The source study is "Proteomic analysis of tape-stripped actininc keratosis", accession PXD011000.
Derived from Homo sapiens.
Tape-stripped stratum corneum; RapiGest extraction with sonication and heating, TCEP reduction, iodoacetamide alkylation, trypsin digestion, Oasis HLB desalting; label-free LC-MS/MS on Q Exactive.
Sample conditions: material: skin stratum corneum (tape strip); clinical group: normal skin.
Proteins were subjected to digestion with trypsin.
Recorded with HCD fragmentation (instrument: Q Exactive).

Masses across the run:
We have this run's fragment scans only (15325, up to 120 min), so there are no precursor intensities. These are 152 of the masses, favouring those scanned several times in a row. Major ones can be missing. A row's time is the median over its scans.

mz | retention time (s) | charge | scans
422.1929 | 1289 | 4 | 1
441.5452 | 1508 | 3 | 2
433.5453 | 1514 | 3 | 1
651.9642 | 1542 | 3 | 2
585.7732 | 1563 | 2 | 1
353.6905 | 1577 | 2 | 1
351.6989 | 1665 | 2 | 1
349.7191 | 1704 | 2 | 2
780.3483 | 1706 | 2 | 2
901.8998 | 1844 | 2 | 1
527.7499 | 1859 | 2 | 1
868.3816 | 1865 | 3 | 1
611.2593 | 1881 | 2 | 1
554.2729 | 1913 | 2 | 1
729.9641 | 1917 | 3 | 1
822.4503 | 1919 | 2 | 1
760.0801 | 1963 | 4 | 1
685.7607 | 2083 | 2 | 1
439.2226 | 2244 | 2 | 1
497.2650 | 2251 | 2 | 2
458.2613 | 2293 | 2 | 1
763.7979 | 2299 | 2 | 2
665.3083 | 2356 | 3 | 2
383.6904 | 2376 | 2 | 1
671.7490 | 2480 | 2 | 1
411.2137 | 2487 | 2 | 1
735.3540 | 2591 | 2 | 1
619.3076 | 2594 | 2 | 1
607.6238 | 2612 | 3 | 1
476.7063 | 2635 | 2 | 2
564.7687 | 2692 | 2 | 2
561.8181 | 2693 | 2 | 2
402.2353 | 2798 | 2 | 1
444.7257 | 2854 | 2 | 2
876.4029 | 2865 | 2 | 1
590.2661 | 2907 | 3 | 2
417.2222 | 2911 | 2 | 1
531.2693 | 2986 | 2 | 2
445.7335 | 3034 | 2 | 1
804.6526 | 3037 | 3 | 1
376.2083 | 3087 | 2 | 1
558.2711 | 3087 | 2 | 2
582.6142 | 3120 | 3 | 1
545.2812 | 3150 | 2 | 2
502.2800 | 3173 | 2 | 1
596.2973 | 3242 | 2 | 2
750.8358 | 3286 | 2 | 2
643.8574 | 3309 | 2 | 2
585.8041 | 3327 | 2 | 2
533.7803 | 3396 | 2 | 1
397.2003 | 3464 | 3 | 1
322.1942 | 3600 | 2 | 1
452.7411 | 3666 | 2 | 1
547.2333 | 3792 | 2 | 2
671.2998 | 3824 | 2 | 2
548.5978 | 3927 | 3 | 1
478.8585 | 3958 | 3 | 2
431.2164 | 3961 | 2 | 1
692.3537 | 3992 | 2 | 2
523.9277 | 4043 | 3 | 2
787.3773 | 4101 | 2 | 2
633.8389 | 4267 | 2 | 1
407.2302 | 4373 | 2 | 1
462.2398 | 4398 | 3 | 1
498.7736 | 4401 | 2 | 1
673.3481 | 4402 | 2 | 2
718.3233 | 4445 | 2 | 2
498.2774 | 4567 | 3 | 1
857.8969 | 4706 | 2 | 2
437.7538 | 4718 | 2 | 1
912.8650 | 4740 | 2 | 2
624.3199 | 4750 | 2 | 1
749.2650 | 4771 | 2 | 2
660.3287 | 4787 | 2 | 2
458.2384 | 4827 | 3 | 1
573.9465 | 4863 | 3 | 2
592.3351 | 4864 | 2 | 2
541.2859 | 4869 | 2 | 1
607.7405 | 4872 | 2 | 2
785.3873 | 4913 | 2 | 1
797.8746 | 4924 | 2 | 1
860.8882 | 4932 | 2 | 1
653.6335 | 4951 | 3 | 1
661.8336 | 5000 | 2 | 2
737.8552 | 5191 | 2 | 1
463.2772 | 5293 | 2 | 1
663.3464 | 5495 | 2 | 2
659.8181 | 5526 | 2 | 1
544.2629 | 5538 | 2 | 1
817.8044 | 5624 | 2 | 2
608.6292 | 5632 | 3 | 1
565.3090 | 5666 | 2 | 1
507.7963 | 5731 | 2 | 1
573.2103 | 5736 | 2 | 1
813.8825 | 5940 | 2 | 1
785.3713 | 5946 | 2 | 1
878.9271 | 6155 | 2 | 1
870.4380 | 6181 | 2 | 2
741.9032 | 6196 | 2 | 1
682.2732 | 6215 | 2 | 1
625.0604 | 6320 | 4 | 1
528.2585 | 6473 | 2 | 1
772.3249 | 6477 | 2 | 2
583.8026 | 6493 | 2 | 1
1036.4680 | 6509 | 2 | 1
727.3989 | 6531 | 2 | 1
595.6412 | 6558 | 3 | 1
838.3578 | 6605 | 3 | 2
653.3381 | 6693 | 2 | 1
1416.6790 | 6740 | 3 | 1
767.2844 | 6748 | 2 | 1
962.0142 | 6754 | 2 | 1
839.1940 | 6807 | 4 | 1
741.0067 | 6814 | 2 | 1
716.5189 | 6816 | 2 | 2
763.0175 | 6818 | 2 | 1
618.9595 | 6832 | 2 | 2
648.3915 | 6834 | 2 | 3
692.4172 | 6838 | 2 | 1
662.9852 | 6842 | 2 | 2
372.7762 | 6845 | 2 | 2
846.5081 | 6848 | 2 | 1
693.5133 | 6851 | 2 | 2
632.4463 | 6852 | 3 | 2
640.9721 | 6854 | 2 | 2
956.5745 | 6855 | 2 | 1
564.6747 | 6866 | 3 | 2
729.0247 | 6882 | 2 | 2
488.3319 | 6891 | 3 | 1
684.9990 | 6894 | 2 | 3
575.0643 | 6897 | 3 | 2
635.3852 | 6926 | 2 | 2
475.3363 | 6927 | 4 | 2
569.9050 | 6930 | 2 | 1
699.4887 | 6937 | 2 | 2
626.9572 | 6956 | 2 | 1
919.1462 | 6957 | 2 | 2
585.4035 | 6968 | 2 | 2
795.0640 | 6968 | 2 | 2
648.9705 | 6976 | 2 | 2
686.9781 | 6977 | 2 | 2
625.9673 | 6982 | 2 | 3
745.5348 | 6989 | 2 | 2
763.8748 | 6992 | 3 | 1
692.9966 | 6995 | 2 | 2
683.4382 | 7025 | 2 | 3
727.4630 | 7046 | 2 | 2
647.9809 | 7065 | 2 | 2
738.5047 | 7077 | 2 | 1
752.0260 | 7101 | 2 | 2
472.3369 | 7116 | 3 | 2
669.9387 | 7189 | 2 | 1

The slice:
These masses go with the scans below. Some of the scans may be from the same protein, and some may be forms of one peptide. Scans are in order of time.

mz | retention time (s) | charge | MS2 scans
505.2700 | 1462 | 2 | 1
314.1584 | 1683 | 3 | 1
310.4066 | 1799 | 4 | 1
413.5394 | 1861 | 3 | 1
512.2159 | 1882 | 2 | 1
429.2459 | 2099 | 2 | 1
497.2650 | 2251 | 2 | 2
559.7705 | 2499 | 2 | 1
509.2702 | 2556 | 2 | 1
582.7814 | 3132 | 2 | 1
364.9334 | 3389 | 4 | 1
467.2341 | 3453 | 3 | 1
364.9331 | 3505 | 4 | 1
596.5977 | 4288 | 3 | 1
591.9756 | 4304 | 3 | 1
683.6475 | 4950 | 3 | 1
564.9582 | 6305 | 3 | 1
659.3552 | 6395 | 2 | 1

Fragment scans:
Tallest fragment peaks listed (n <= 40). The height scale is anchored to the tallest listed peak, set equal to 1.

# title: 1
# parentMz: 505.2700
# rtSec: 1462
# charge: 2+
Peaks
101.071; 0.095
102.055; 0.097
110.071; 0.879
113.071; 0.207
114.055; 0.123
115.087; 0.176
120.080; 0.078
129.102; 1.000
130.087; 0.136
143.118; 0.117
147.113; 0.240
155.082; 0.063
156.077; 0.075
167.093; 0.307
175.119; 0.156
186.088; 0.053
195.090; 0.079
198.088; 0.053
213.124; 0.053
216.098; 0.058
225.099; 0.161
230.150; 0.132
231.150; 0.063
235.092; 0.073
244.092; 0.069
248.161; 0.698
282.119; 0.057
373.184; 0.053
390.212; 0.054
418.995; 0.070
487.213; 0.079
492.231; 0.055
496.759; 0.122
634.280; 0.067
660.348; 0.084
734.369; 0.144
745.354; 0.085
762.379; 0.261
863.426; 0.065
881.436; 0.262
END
Fragment matches: 147.113: y1, 248.161: y2, 492.231: y4, 734.369: y6, 881.436: y7, 390.212: b3, 762.379: b6, 863.426: b7, 129.102: y1-H2O, 130.087: y1-NH3, 230.150: y2-H2O, 373.184: b3-NH3, 745.354: b6-NH3, 496.759: precursor-NH3++, 487.213: int NKED, 102.055: Imm-E, 120.080: Imm-F
Peptide candidates:
1. KFNKEDTK (confident)

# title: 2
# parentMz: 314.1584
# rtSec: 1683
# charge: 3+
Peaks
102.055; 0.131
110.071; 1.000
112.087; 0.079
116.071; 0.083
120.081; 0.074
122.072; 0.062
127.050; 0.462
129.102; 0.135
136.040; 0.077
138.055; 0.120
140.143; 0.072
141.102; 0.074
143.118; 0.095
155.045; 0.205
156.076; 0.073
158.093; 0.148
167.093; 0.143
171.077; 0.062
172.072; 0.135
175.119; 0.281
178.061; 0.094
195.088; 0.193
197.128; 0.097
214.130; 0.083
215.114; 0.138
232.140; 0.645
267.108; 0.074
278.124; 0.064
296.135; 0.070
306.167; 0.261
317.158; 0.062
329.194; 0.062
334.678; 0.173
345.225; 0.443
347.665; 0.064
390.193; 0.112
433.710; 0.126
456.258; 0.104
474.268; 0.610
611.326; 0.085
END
Fragment matches: 175.119: y1, 232.140: y2, 345.225: y3, 474.268: y4, 611.326: y5, 306.167: y5++, 334.678: y6++, 172.072: b2, 158.093: y1-NH3, 214.130: y2-H2O, 215.114: y2-NH3, 456.258: y4-H2O, 433.710: y8-NH3++, 155.045: b2-NH3, 167.093: int GH-CO, 195.088: int GH, 267.108: int HE, 278.124: int TGH-H2O, 296.135: int TGH, 102.055: Imm-E, 110.071: Imm-H, 112.087: Imm-R-NH3
Peptide candidates:
1. GNTGHEIGR (confident)

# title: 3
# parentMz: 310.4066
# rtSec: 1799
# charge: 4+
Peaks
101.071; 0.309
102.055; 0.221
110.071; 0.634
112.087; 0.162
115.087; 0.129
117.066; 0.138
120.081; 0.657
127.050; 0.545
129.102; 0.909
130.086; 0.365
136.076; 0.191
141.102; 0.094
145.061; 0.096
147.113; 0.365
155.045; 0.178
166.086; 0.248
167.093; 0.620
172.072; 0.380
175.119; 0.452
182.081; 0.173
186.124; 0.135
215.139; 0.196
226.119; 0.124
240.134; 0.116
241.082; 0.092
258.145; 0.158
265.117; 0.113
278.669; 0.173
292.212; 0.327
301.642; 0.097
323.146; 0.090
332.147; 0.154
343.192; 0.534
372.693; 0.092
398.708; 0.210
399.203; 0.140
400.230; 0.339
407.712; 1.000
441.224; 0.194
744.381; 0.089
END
Fragment matches: 147.113: y1, 744.381: y5, 372.693: y5++, 441.224: y6++, 145.061: b2, 129.102: y1-H2O, 130.086: y1-NH3, 258.145: y2-NH3, 127.050: b2-H2O, 117.066: a2, 101.071: Imm-Q, 110.071: Imm-H, 120.081: Imm-F
Peptide candidates:
1. SGNVHH(+57.02)QFQK (doubtful)

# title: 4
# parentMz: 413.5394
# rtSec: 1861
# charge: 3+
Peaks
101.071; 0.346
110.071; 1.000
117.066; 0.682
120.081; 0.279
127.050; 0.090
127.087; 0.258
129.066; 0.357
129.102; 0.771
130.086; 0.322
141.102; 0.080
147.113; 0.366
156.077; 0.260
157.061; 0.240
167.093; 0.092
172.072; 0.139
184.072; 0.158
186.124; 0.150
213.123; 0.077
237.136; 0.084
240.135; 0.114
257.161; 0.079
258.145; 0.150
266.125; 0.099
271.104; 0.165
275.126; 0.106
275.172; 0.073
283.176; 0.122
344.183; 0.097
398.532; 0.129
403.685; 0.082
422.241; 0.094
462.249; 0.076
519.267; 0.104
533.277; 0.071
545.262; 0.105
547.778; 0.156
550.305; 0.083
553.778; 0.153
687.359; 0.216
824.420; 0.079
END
Fragment matches: 147.113: y1, 275.172: y2, 422.241: y3, 550.305: y4, 687.359: y5, 344.183: y5++, 824.420: y6, 462.249: y7++, 519.267: y8++, 547.778: y9++, 129.102: y1-H2O, 130.086: y1-NH3, 257.161: y2-H2O, 258.145: y2-NH3, 533.277: y4-NH3, 184.072: b2-H2O, 117.066: a1, 172.072: int GN, 237.136: int VH, 266.125: int HQ, 275.126: int HH, 101.071: Imm-Q, 110.071: Imm-H, 120.081: Imm-F
Peptide candidates:
1. (+57.02)-SGNVHHQFQK (fairly confident)

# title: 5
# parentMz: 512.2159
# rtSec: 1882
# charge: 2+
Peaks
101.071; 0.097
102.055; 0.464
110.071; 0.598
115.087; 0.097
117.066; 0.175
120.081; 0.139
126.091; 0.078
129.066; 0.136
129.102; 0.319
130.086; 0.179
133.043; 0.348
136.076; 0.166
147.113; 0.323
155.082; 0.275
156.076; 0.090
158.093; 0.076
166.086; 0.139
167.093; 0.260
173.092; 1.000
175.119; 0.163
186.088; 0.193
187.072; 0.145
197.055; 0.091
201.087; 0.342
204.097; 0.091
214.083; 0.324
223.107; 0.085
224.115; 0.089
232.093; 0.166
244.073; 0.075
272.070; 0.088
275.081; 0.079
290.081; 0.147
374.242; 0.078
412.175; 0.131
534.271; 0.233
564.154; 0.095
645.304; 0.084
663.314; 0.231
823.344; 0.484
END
Fragment matches: 147.113: y1, 374.242: y3, 534.271: y4, 663.314: y5, 823.344: y6, 412.175: y6++, 201.087: b2, 129.102: y1-H2O, 130.086: y1-NH3, 645.304: y5-H2O, 173.092: a2, 564.154: int C(+57.02)EC(+57.02)N, 102.055: Imm-E, 133.043: Imm-C(cam)
Peptide candidates:
1. AEC(+57.02)EC(+57.02)NIK (confident)

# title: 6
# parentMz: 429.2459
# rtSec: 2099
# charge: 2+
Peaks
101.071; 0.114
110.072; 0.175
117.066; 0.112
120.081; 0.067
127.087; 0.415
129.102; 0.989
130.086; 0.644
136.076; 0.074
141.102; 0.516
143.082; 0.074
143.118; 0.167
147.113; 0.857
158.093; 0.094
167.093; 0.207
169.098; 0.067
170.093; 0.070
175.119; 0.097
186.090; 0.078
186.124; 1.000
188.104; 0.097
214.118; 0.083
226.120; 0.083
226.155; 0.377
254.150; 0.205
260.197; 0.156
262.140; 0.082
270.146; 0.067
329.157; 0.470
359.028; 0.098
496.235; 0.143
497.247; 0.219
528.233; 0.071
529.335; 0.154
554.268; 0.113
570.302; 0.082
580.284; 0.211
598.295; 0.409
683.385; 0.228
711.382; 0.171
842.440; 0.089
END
Fragment matches: 147.113: y1, 260.197: y2, 529.335: y5, 329.157: b2, 497.247: b4, 598.295: b5, 711.382: b6, 129.102: y1-H2O, 130.086: y1-NH3, 580.284: b5-H2O, 570.302: a5, 683.385: a6, 270.146: int PAT
Peptide candidates:
1. (+57.02)-RDPATLK (tentative)

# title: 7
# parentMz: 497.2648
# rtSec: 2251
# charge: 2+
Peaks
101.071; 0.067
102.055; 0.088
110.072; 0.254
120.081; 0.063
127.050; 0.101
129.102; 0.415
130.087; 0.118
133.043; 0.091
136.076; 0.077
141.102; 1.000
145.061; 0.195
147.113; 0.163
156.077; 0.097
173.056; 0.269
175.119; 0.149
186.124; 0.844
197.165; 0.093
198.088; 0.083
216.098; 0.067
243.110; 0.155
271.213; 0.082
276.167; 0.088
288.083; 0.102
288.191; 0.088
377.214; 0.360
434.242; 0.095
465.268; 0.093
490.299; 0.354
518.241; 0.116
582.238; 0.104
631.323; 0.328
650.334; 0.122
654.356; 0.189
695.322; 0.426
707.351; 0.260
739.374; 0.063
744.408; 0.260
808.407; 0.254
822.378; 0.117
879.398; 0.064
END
Fragment matches: 147.113: y1, 582.238: y5, 695.322: y6, 808.407: y7, 186.124: b1, 129.102: y1-H2O, 130.087: y1-NH3, 518.241: y5-CH4SO, 631.323: y6-CH4SO, 744.408: y7-CH4SO, 271.213: a2, 465.268: precursor-CH4SO++, 133.043: Imm-C(cam)
Peptide candidates:
1. (+57.02)-KIIC(+57.02)M(+15.99)GAK (fairly confident)
2. K(+57.02)IIC(+57.02)M(+15.99)GAK (doubtful)
The site of the modification is ambiguous.

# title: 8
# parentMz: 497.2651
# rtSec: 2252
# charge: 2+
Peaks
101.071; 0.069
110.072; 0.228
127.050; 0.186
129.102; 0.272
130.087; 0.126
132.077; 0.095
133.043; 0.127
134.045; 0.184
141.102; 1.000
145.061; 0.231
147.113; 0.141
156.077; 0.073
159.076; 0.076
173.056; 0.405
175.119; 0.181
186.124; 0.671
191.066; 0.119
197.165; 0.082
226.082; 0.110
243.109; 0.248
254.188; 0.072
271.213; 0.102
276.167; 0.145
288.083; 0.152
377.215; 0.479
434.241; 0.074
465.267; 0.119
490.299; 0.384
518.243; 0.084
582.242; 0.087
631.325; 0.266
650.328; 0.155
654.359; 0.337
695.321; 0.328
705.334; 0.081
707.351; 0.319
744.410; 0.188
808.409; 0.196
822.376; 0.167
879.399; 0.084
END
The same precursor as scan 7 and at about the same time. Recurring here: that scan's b1, y1, y5, y6 and y7.
Fragment matches: 147.113: y1, 582.242: y5, 695.321: y6, 808.409: y7, 186.124: b1, 129.102: y1-H2O, 130.087: y1-NH3, 518.243: y5-CH4SO, 631.325: y6-CH4SO, 744.410: y7-CH4SO, 271.213: a2, 465.267: precursor-CH4SO++, 133.043: Imm-C(cam)
Peptide candidates:
1. (+57.02)-KIIC(+57.02)M(+15.99)GAK (fairly confident)
2. K(+57.02)IIC(+57.02)M(+15.99)GAK (doubtful)
The site of the modification is ambiguous.

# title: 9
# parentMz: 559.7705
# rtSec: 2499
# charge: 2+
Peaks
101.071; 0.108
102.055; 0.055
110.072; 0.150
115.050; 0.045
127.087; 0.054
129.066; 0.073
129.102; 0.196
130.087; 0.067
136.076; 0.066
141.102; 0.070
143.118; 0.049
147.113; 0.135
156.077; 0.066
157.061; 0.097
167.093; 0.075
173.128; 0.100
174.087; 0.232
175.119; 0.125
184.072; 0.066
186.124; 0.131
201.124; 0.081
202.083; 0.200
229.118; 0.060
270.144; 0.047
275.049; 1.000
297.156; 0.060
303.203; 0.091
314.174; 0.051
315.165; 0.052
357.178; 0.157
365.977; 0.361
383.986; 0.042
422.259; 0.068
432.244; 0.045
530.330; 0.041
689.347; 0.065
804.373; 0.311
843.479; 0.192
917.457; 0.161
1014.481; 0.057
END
Fragment matches: 147.113: y1, 303.203: y3, 432.244: y4, 689.347: y6, 804.373: y7, 917.457: y8, 202.083: b2, 315.165: b3, 129.102: y1-H2O, 130.087: y1-NH3, 184.072: b2-H2O, 297.156: b3-H2O, 174.087: a2, 101.071: Imm-Q, 102.055: Imm-E
Peptide candidates:
1. NSLDEQEGVK (confident)

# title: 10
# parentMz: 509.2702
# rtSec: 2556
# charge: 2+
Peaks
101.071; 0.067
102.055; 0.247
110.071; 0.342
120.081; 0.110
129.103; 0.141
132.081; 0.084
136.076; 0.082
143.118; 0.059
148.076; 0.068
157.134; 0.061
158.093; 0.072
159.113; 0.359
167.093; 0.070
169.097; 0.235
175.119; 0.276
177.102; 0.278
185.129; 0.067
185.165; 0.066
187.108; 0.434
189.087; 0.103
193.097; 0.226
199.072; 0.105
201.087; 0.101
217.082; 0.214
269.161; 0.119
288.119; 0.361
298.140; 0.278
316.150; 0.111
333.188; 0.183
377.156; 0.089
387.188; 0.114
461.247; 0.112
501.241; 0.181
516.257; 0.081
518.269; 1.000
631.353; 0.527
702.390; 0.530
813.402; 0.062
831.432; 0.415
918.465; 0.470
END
Fragment matches: 175.119: y1, 333.188: y3, 461.247: y4, 518.269: y5, 631.353: y6, 702.390: y7, 831.432: y8, 918.465: y9, 187.108: b2, 316.150: b3, 387.188: b4, 158.093: y1-NH3, 501.241: y5-NH3, 169.097: b2-H2O, 298.140: b3-H2O, 159.113: a2, 157.134: int AL-CO, 185.129: int AL, 189.087: int SE-CO, 199.072: int SE-H2O, 201.087: int EA, 217.082: int SE, 288.119: int SEA, 101.071: Imm-Q, 102.055: Imm-E
Peptide candidates:
1. VSEALGQGTR (confident)

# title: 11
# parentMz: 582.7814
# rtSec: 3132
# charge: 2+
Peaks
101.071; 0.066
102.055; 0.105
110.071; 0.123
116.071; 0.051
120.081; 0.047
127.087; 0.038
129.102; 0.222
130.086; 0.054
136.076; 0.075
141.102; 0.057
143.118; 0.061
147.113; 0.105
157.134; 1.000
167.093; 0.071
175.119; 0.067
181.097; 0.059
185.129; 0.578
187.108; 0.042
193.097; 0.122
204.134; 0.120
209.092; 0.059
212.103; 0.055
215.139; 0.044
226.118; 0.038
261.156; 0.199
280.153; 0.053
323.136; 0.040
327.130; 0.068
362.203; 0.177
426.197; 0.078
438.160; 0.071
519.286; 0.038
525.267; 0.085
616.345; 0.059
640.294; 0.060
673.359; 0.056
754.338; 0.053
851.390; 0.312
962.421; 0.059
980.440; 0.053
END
Fragment matches: none made
Peptide candidates: unknown

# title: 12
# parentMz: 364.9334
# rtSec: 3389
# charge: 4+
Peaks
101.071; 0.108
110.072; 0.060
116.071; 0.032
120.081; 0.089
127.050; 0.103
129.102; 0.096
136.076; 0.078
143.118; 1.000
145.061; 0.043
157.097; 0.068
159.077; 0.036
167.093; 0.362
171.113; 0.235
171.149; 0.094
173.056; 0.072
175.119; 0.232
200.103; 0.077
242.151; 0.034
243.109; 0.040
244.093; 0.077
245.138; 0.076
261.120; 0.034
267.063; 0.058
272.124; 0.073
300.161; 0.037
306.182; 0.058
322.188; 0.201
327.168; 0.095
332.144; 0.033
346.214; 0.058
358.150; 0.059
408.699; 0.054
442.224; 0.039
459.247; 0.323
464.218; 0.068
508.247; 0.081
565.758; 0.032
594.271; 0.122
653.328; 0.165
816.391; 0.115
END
Fragment matches: 175.119: y1, 322.188: y2, 459.247: y3, 653.328: y4, 327.168: y4++, 816.391: y5, 408.699: y5++, 508.247: y7++, 565.758: y8++, 594.271: y9++, 171.113: b2, 464.218: y6-NH3++, 143.118: a2, 129.102: int VG-CO, 145.061: int GD-CO, 157.097: int VG, 173.056: int GD, 200.103: int AQ, 244.093: int GDA, 272.124: int VGD, 332.144: int H(+57.02)H, 358.150: int YH(+57.02), 101.071: Imm-Q, 110.072: Imm-H, 120.081: Imm-F, 136.076: Imm-Y
Peptide candidates:
1. AVVGDAQYH(+57.02)HFR (fairly confident)

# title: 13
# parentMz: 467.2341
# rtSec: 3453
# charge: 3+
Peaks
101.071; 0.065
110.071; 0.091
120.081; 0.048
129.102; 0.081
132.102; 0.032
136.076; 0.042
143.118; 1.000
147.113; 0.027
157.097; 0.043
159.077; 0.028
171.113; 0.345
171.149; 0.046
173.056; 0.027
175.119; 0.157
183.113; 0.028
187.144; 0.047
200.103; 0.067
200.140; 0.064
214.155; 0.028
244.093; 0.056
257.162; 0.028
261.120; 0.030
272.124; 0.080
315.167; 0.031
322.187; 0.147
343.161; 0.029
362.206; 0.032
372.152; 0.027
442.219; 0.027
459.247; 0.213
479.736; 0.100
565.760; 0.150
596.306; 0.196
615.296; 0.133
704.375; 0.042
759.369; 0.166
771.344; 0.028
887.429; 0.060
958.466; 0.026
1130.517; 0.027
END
Against scan 12, this peptide measures about 57.02 Da lighter. Recurring here: scan 12's b2, y1, y2 and y3. Moved by the same mass, divided by the ion's charge: scan 12's y4 to 596.306, y5 to 759.369, y7++ to 479.736, y9++ to 565.760.
Fragment matches: 175.119: y1, 322.187: y2, 459.247: y3, 596.306: y4, 759.369: y5, 887.429: y6, 958.466: y7, 479.736: y7++, 1130.517: y9, 565.760: y9++, 615.296: y10++, 171.113: b2, 442.219: y3-NH3, 143.118: a2, 129.102: int VG-CO, 157.097: int VG, 173.056: int GD, 200.103: int AQ, 244.093: int GDA, 272.124: int VGD, 343.161: int VGDA, 372.152: int GDAQ, 101.071: Imm-Q, 110.071: Imm-H, 120.081: Imm-F, 136.076: Imm-Y
Peptide candidates:
1. AVVGDAQYHHFR (confident)

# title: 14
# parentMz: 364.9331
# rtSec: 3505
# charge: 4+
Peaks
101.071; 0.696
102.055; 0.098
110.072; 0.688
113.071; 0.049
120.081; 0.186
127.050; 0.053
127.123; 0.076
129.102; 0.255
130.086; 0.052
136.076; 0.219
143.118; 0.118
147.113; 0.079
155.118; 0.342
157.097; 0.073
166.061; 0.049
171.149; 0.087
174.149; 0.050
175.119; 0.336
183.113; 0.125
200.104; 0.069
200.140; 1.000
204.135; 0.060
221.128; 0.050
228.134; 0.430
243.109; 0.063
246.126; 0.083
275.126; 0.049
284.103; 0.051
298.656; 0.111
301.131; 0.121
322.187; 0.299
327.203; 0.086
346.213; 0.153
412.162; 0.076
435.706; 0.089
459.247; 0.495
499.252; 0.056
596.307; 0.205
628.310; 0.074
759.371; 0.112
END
The same precursor as scan 12, but 2 min later. A modification may sit on another residue here, which would move the fragments between the two sites. Shared peaks include that scan's y1, y2 and y3.
Fragment matches: 175.119: y1, 322.187: y2, 459.247: y3, 596.307: y4, 298.656: y4++, 759.371: y5, 228.134: b2, 327.203: b3, 499.252: b5, 435.706: y6-NH3++, 101.071: a1, 200.140: a2, 129.102: int VG-CO, 157.097: int VG, 200.104: int AQ, 275.126: int HH, 301.131: int YH, 110.072: Imm-H, 120.081: Imm-F, 136.076: Imm-Y
Peptide candidates:
1. (+57.02)-AVVGDAQYHHFR (leaning)

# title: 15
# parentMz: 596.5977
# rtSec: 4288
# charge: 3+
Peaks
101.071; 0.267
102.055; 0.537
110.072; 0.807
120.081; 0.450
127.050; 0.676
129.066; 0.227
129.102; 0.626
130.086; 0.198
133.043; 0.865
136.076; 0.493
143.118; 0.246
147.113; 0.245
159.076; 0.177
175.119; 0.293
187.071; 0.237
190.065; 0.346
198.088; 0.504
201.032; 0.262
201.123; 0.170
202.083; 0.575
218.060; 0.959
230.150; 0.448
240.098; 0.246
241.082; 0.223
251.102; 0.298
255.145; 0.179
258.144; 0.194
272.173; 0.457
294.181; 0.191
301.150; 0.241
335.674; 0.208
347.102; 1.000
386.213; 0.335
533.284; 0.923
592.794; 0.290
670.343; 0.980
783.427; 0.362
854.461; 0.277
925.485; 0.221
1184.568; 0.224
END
Fragment matches: 175.119: y1, 272.173: y2, 386.213: y3, 533.284: y4, 670.343: y5, 335.674: y5++, 783.427: y6, 854.461: y7, 592.794: y11++, 218.060: b2, 347.102: b3, 255.145: y2-NH3, 133.043: a1, 190.065: a2, 159.076: int GE-CO, 187.071: int GE, 101.071: Imm-Q, 102.055: Imm-E, 110.072: Imm-H, 120.081: Imm-F
Peptide candidates:
1. C(+57.02)GEEQGSDAALHFNPR (confident)

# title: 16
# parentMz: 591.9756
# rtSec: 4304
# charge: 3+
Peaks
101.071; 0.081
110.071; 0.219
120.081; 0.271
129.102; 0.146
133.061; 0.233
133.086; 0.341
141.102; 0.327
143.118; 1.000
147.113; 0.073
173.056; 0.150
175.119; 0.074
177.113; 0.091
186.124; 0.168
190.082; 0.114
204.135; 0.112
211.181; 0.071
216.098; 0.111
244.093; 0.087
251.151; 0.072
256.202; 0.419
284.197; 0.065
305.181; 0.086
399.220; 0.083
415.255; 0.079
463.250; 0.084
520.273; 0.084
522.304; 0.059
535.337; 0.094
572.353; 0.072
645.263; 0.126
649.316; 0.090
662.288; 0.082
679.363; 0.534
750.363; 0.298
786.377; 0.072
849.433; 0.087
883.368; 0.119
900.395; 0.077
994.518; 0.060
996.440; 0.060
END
Fragment matches: 147.113: y1, 204.135: y2, 305.181: y3, 520.273: y5, 649.316: y6, 750.363: y7, 849.433: y8, 186.124: b1, 535.337: b4, 399.220: b6++, 463.250: b7++, 129.102: y1-H2O, 101.071: Imm-Q, 110.071: Imm-H, 120.081: Imm-F
Peptide candidates:
1. (+57.02)-KVLHFDQVTENTTGK (leaning)
2. KVLH(+57.02)FDQVTENTTGK (doubtful)
The site of the modification is ambiguous.

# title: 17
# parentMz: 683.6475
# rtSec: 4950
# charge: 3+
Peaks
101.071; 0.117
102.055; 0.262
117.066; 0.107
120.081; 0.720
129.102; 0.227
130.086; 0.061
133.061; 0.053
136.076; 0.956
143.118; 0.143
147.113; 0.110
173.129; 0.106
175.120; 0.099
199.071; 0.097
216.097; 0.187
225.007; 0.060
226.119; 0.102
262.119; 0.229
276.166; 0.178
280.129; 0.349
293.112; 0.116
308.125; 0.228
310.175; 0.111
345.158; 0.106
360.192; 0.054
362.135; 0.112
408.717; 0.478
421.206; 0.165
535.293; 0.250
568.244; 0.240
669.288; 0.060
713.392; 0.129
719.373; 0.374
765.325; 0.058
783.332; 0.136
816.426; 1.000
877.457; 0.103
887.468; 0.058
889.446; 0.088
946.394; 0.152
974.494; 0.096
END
Fragment matches: 147.113: y1, 310.175: y2, 535.293: y4, 719.373: y6, 360.192: y6++, 816.426: y7, 408.717: y7++, 887.468: y8, 974.494: y9, 308.125: b2, 421.206: b3, 568.244: b4, 669.288: b5, 783.332: b6, 946.394: b7, 129.102: y1-H2O, 130.086: y1-NH3, 765.325: b6-H2O, 117.066: a1, 280.129: a2, 216.097: int TN, 226.119: int PQ, 293.112: int YE, 101.071: Imm-Q, 102.055: Imm-E, 136.076: Imm-Y
Peptide candidates:
1. (+57.02)-SYLM(+15.99)TNYESAPPSPQYK (leaning)

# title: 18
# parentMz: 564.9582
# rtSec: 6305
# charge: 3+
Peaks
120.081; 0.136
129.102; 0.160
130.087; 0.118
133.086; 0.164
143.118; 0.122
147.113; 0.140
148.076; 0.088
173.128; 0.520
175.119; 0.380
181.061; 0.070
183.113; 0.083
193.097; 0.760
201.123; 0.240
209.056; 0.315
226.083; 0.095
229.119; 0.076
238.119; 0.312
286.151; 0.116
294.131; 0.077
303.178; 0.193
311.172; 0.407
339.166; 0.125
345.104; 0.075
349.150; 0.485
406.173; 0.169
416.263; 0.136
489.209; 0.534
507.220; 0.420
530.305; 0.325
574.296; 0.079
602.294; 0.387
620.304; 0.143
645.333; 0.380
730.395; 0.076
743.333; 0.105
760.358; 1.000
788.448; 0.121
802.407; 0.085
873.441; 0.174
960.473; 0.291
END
Fragment matches: 175.119: y1, 303.178: y2, 416.263: y3, 530.305: y4, 645.333: y5, 760.358: y6, 873.441: y7, 960.473: y8, 349.150: b2, 406.173: b3, 507.220: b4, 620.304: b5, 286.151: y2-NH3, 743.333: y6-NH3, 489.209: b4-H2O, 602.294: b5-H2O, 802.407: b7-H2O, 193.097: a1, 173.128: int LS-CO, 183.113: int LS-H2O, 201.123: int LS, 229.119: int ID, 345.104: int DDN
Peptide candidates:
1. (+57.02)-YQGTILSIDDNLQR (leaning)

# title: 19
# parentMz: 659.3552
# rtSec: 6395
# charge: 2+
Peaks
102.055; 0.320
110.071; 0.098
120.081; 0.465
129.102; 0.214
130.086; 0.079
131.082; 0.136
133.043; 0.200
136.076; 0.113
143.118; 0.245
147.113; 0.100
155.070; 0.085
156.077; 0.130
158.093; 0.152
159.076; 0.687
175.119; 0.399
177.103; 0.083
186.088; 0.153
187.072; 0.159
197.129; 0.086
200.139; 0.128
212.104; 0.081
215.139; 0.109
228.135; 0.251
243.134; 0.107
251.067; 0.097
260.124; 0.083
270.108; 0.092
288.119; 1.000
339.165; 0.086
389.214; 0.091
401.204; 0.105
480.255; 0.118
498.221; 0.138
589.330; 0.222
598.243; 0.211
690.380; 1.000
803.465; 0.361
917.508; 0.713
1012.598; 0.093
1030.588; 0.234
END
Fragment matches: 175.119: y1, 389.214: y3, 589.330: y5, 690.380: y6, 803.465: y7, 917.508: y8, 1030.588: y9, 159.076: b2, 288.119: b3, 401.204: b4, 158.093: y1-NH3, 270.108: b3-H2O, 498.221: b5-NH3, 131.082: a2, 260.124: a3, 187.072: int GE, 197.129: int IT-H2O, 200.139: int IN-CO, 215.139: int IT, 228.135: int IN, 243.134: int EI, 102.055: Imm-E
Peptide candidates:
1. TGEINITSIVDR (confident)

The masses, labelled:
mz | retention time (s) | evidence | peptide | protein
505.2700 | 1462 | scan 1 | KFNKEDTK | SERPINB3
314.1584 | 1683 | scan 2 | GNTGHEIGR | DMKN
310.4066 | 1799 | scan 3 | SGNVHH(+57.02)QFQK (only a guess) | SERPINB3 (or a close relative), if the peptide is right
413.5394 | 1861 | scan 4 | (+57.02)-SGNVHHQFQK | SERPINB3 (or a close relative)
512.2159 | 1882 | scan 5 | AEC(+57.02)EC(+57.02)NIK | DSG1
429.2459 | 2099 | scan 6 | (+57.02)-RDPATLK (uncertain) | IMPA2, if the peptide is right
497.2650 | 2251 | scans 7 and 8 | (+57.02)-KIIC(+57.02)M(+15.99)GAK (site uncertain) | GGCT
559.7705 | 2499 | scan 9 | NSLDEQEGVK | GGCT
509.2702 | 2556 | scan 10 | VSEALGQGTR | DMKN
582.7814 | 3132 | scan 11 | unknown | -
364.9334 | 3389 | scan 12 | AVVGDAQYH(+57.02)HFR | LGALS7
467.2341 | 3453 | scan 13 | AVVGDAQYHHFR | LGALS7
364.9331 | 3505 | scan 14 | (+57.02)-AVVGDAQYHHFR (uncertain) | LGALS7, if the peptide is right
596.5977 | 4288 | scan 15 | C(+57.02)GEEQGSDAALHFNPR | LGALS7
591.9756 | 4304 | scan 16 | (+57.02)-KVLHFDQVTENTTGK (site uncertain) | SERPINB3
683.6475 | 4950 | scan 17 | (+57.02)-SYLM(+15.99)TNYESAPPSPQYK (uncertain) | GGCT, if the peptide is right
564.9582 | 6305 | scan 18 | (+57.02)-YQGTILSIDDNLQR (uncertain) | DSG1, if the peptide is right
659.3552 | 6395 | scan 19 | TGEINITSIVDR | DSG1

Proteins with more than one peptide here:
- Scans 1, 4 and 16: 3 peptides of Serpin B3 (SERPINB3, P29508). These scans cover residues 55-69, 78-87 and 189-196 of its 390 residues. 1 of the peptides could also come from a close relative. Scan 3 may belong here too.
- Scans 2 and 10: 2 peptides of Dermokine (DMKN, Q6E0U4). These scans cover residues 67-76 and 107-115 of its 476 residues.
- Scans 5 and 19: 2 peptides of Desmoglein-1 (DSG1, Q02413). These scans cover residues 106-117 and 251-258 of its 1049 residues. Scan 18 may belong here too.
- Scans 7, 8 and 9: 2 peptides of Gamma-glutamylcyclotransferase (GGCT, O75223). These scans cover residues 92-101 and 141-148 of its 188 residues. Scan 17 may belong here too.
- Scans 12, 13 and 15: 2 peptides of Galectin-7 (LGALS7, P47929). These scans cover residues 39-54 and 100-111 of its 136 residues. Scan 14 may belong here too.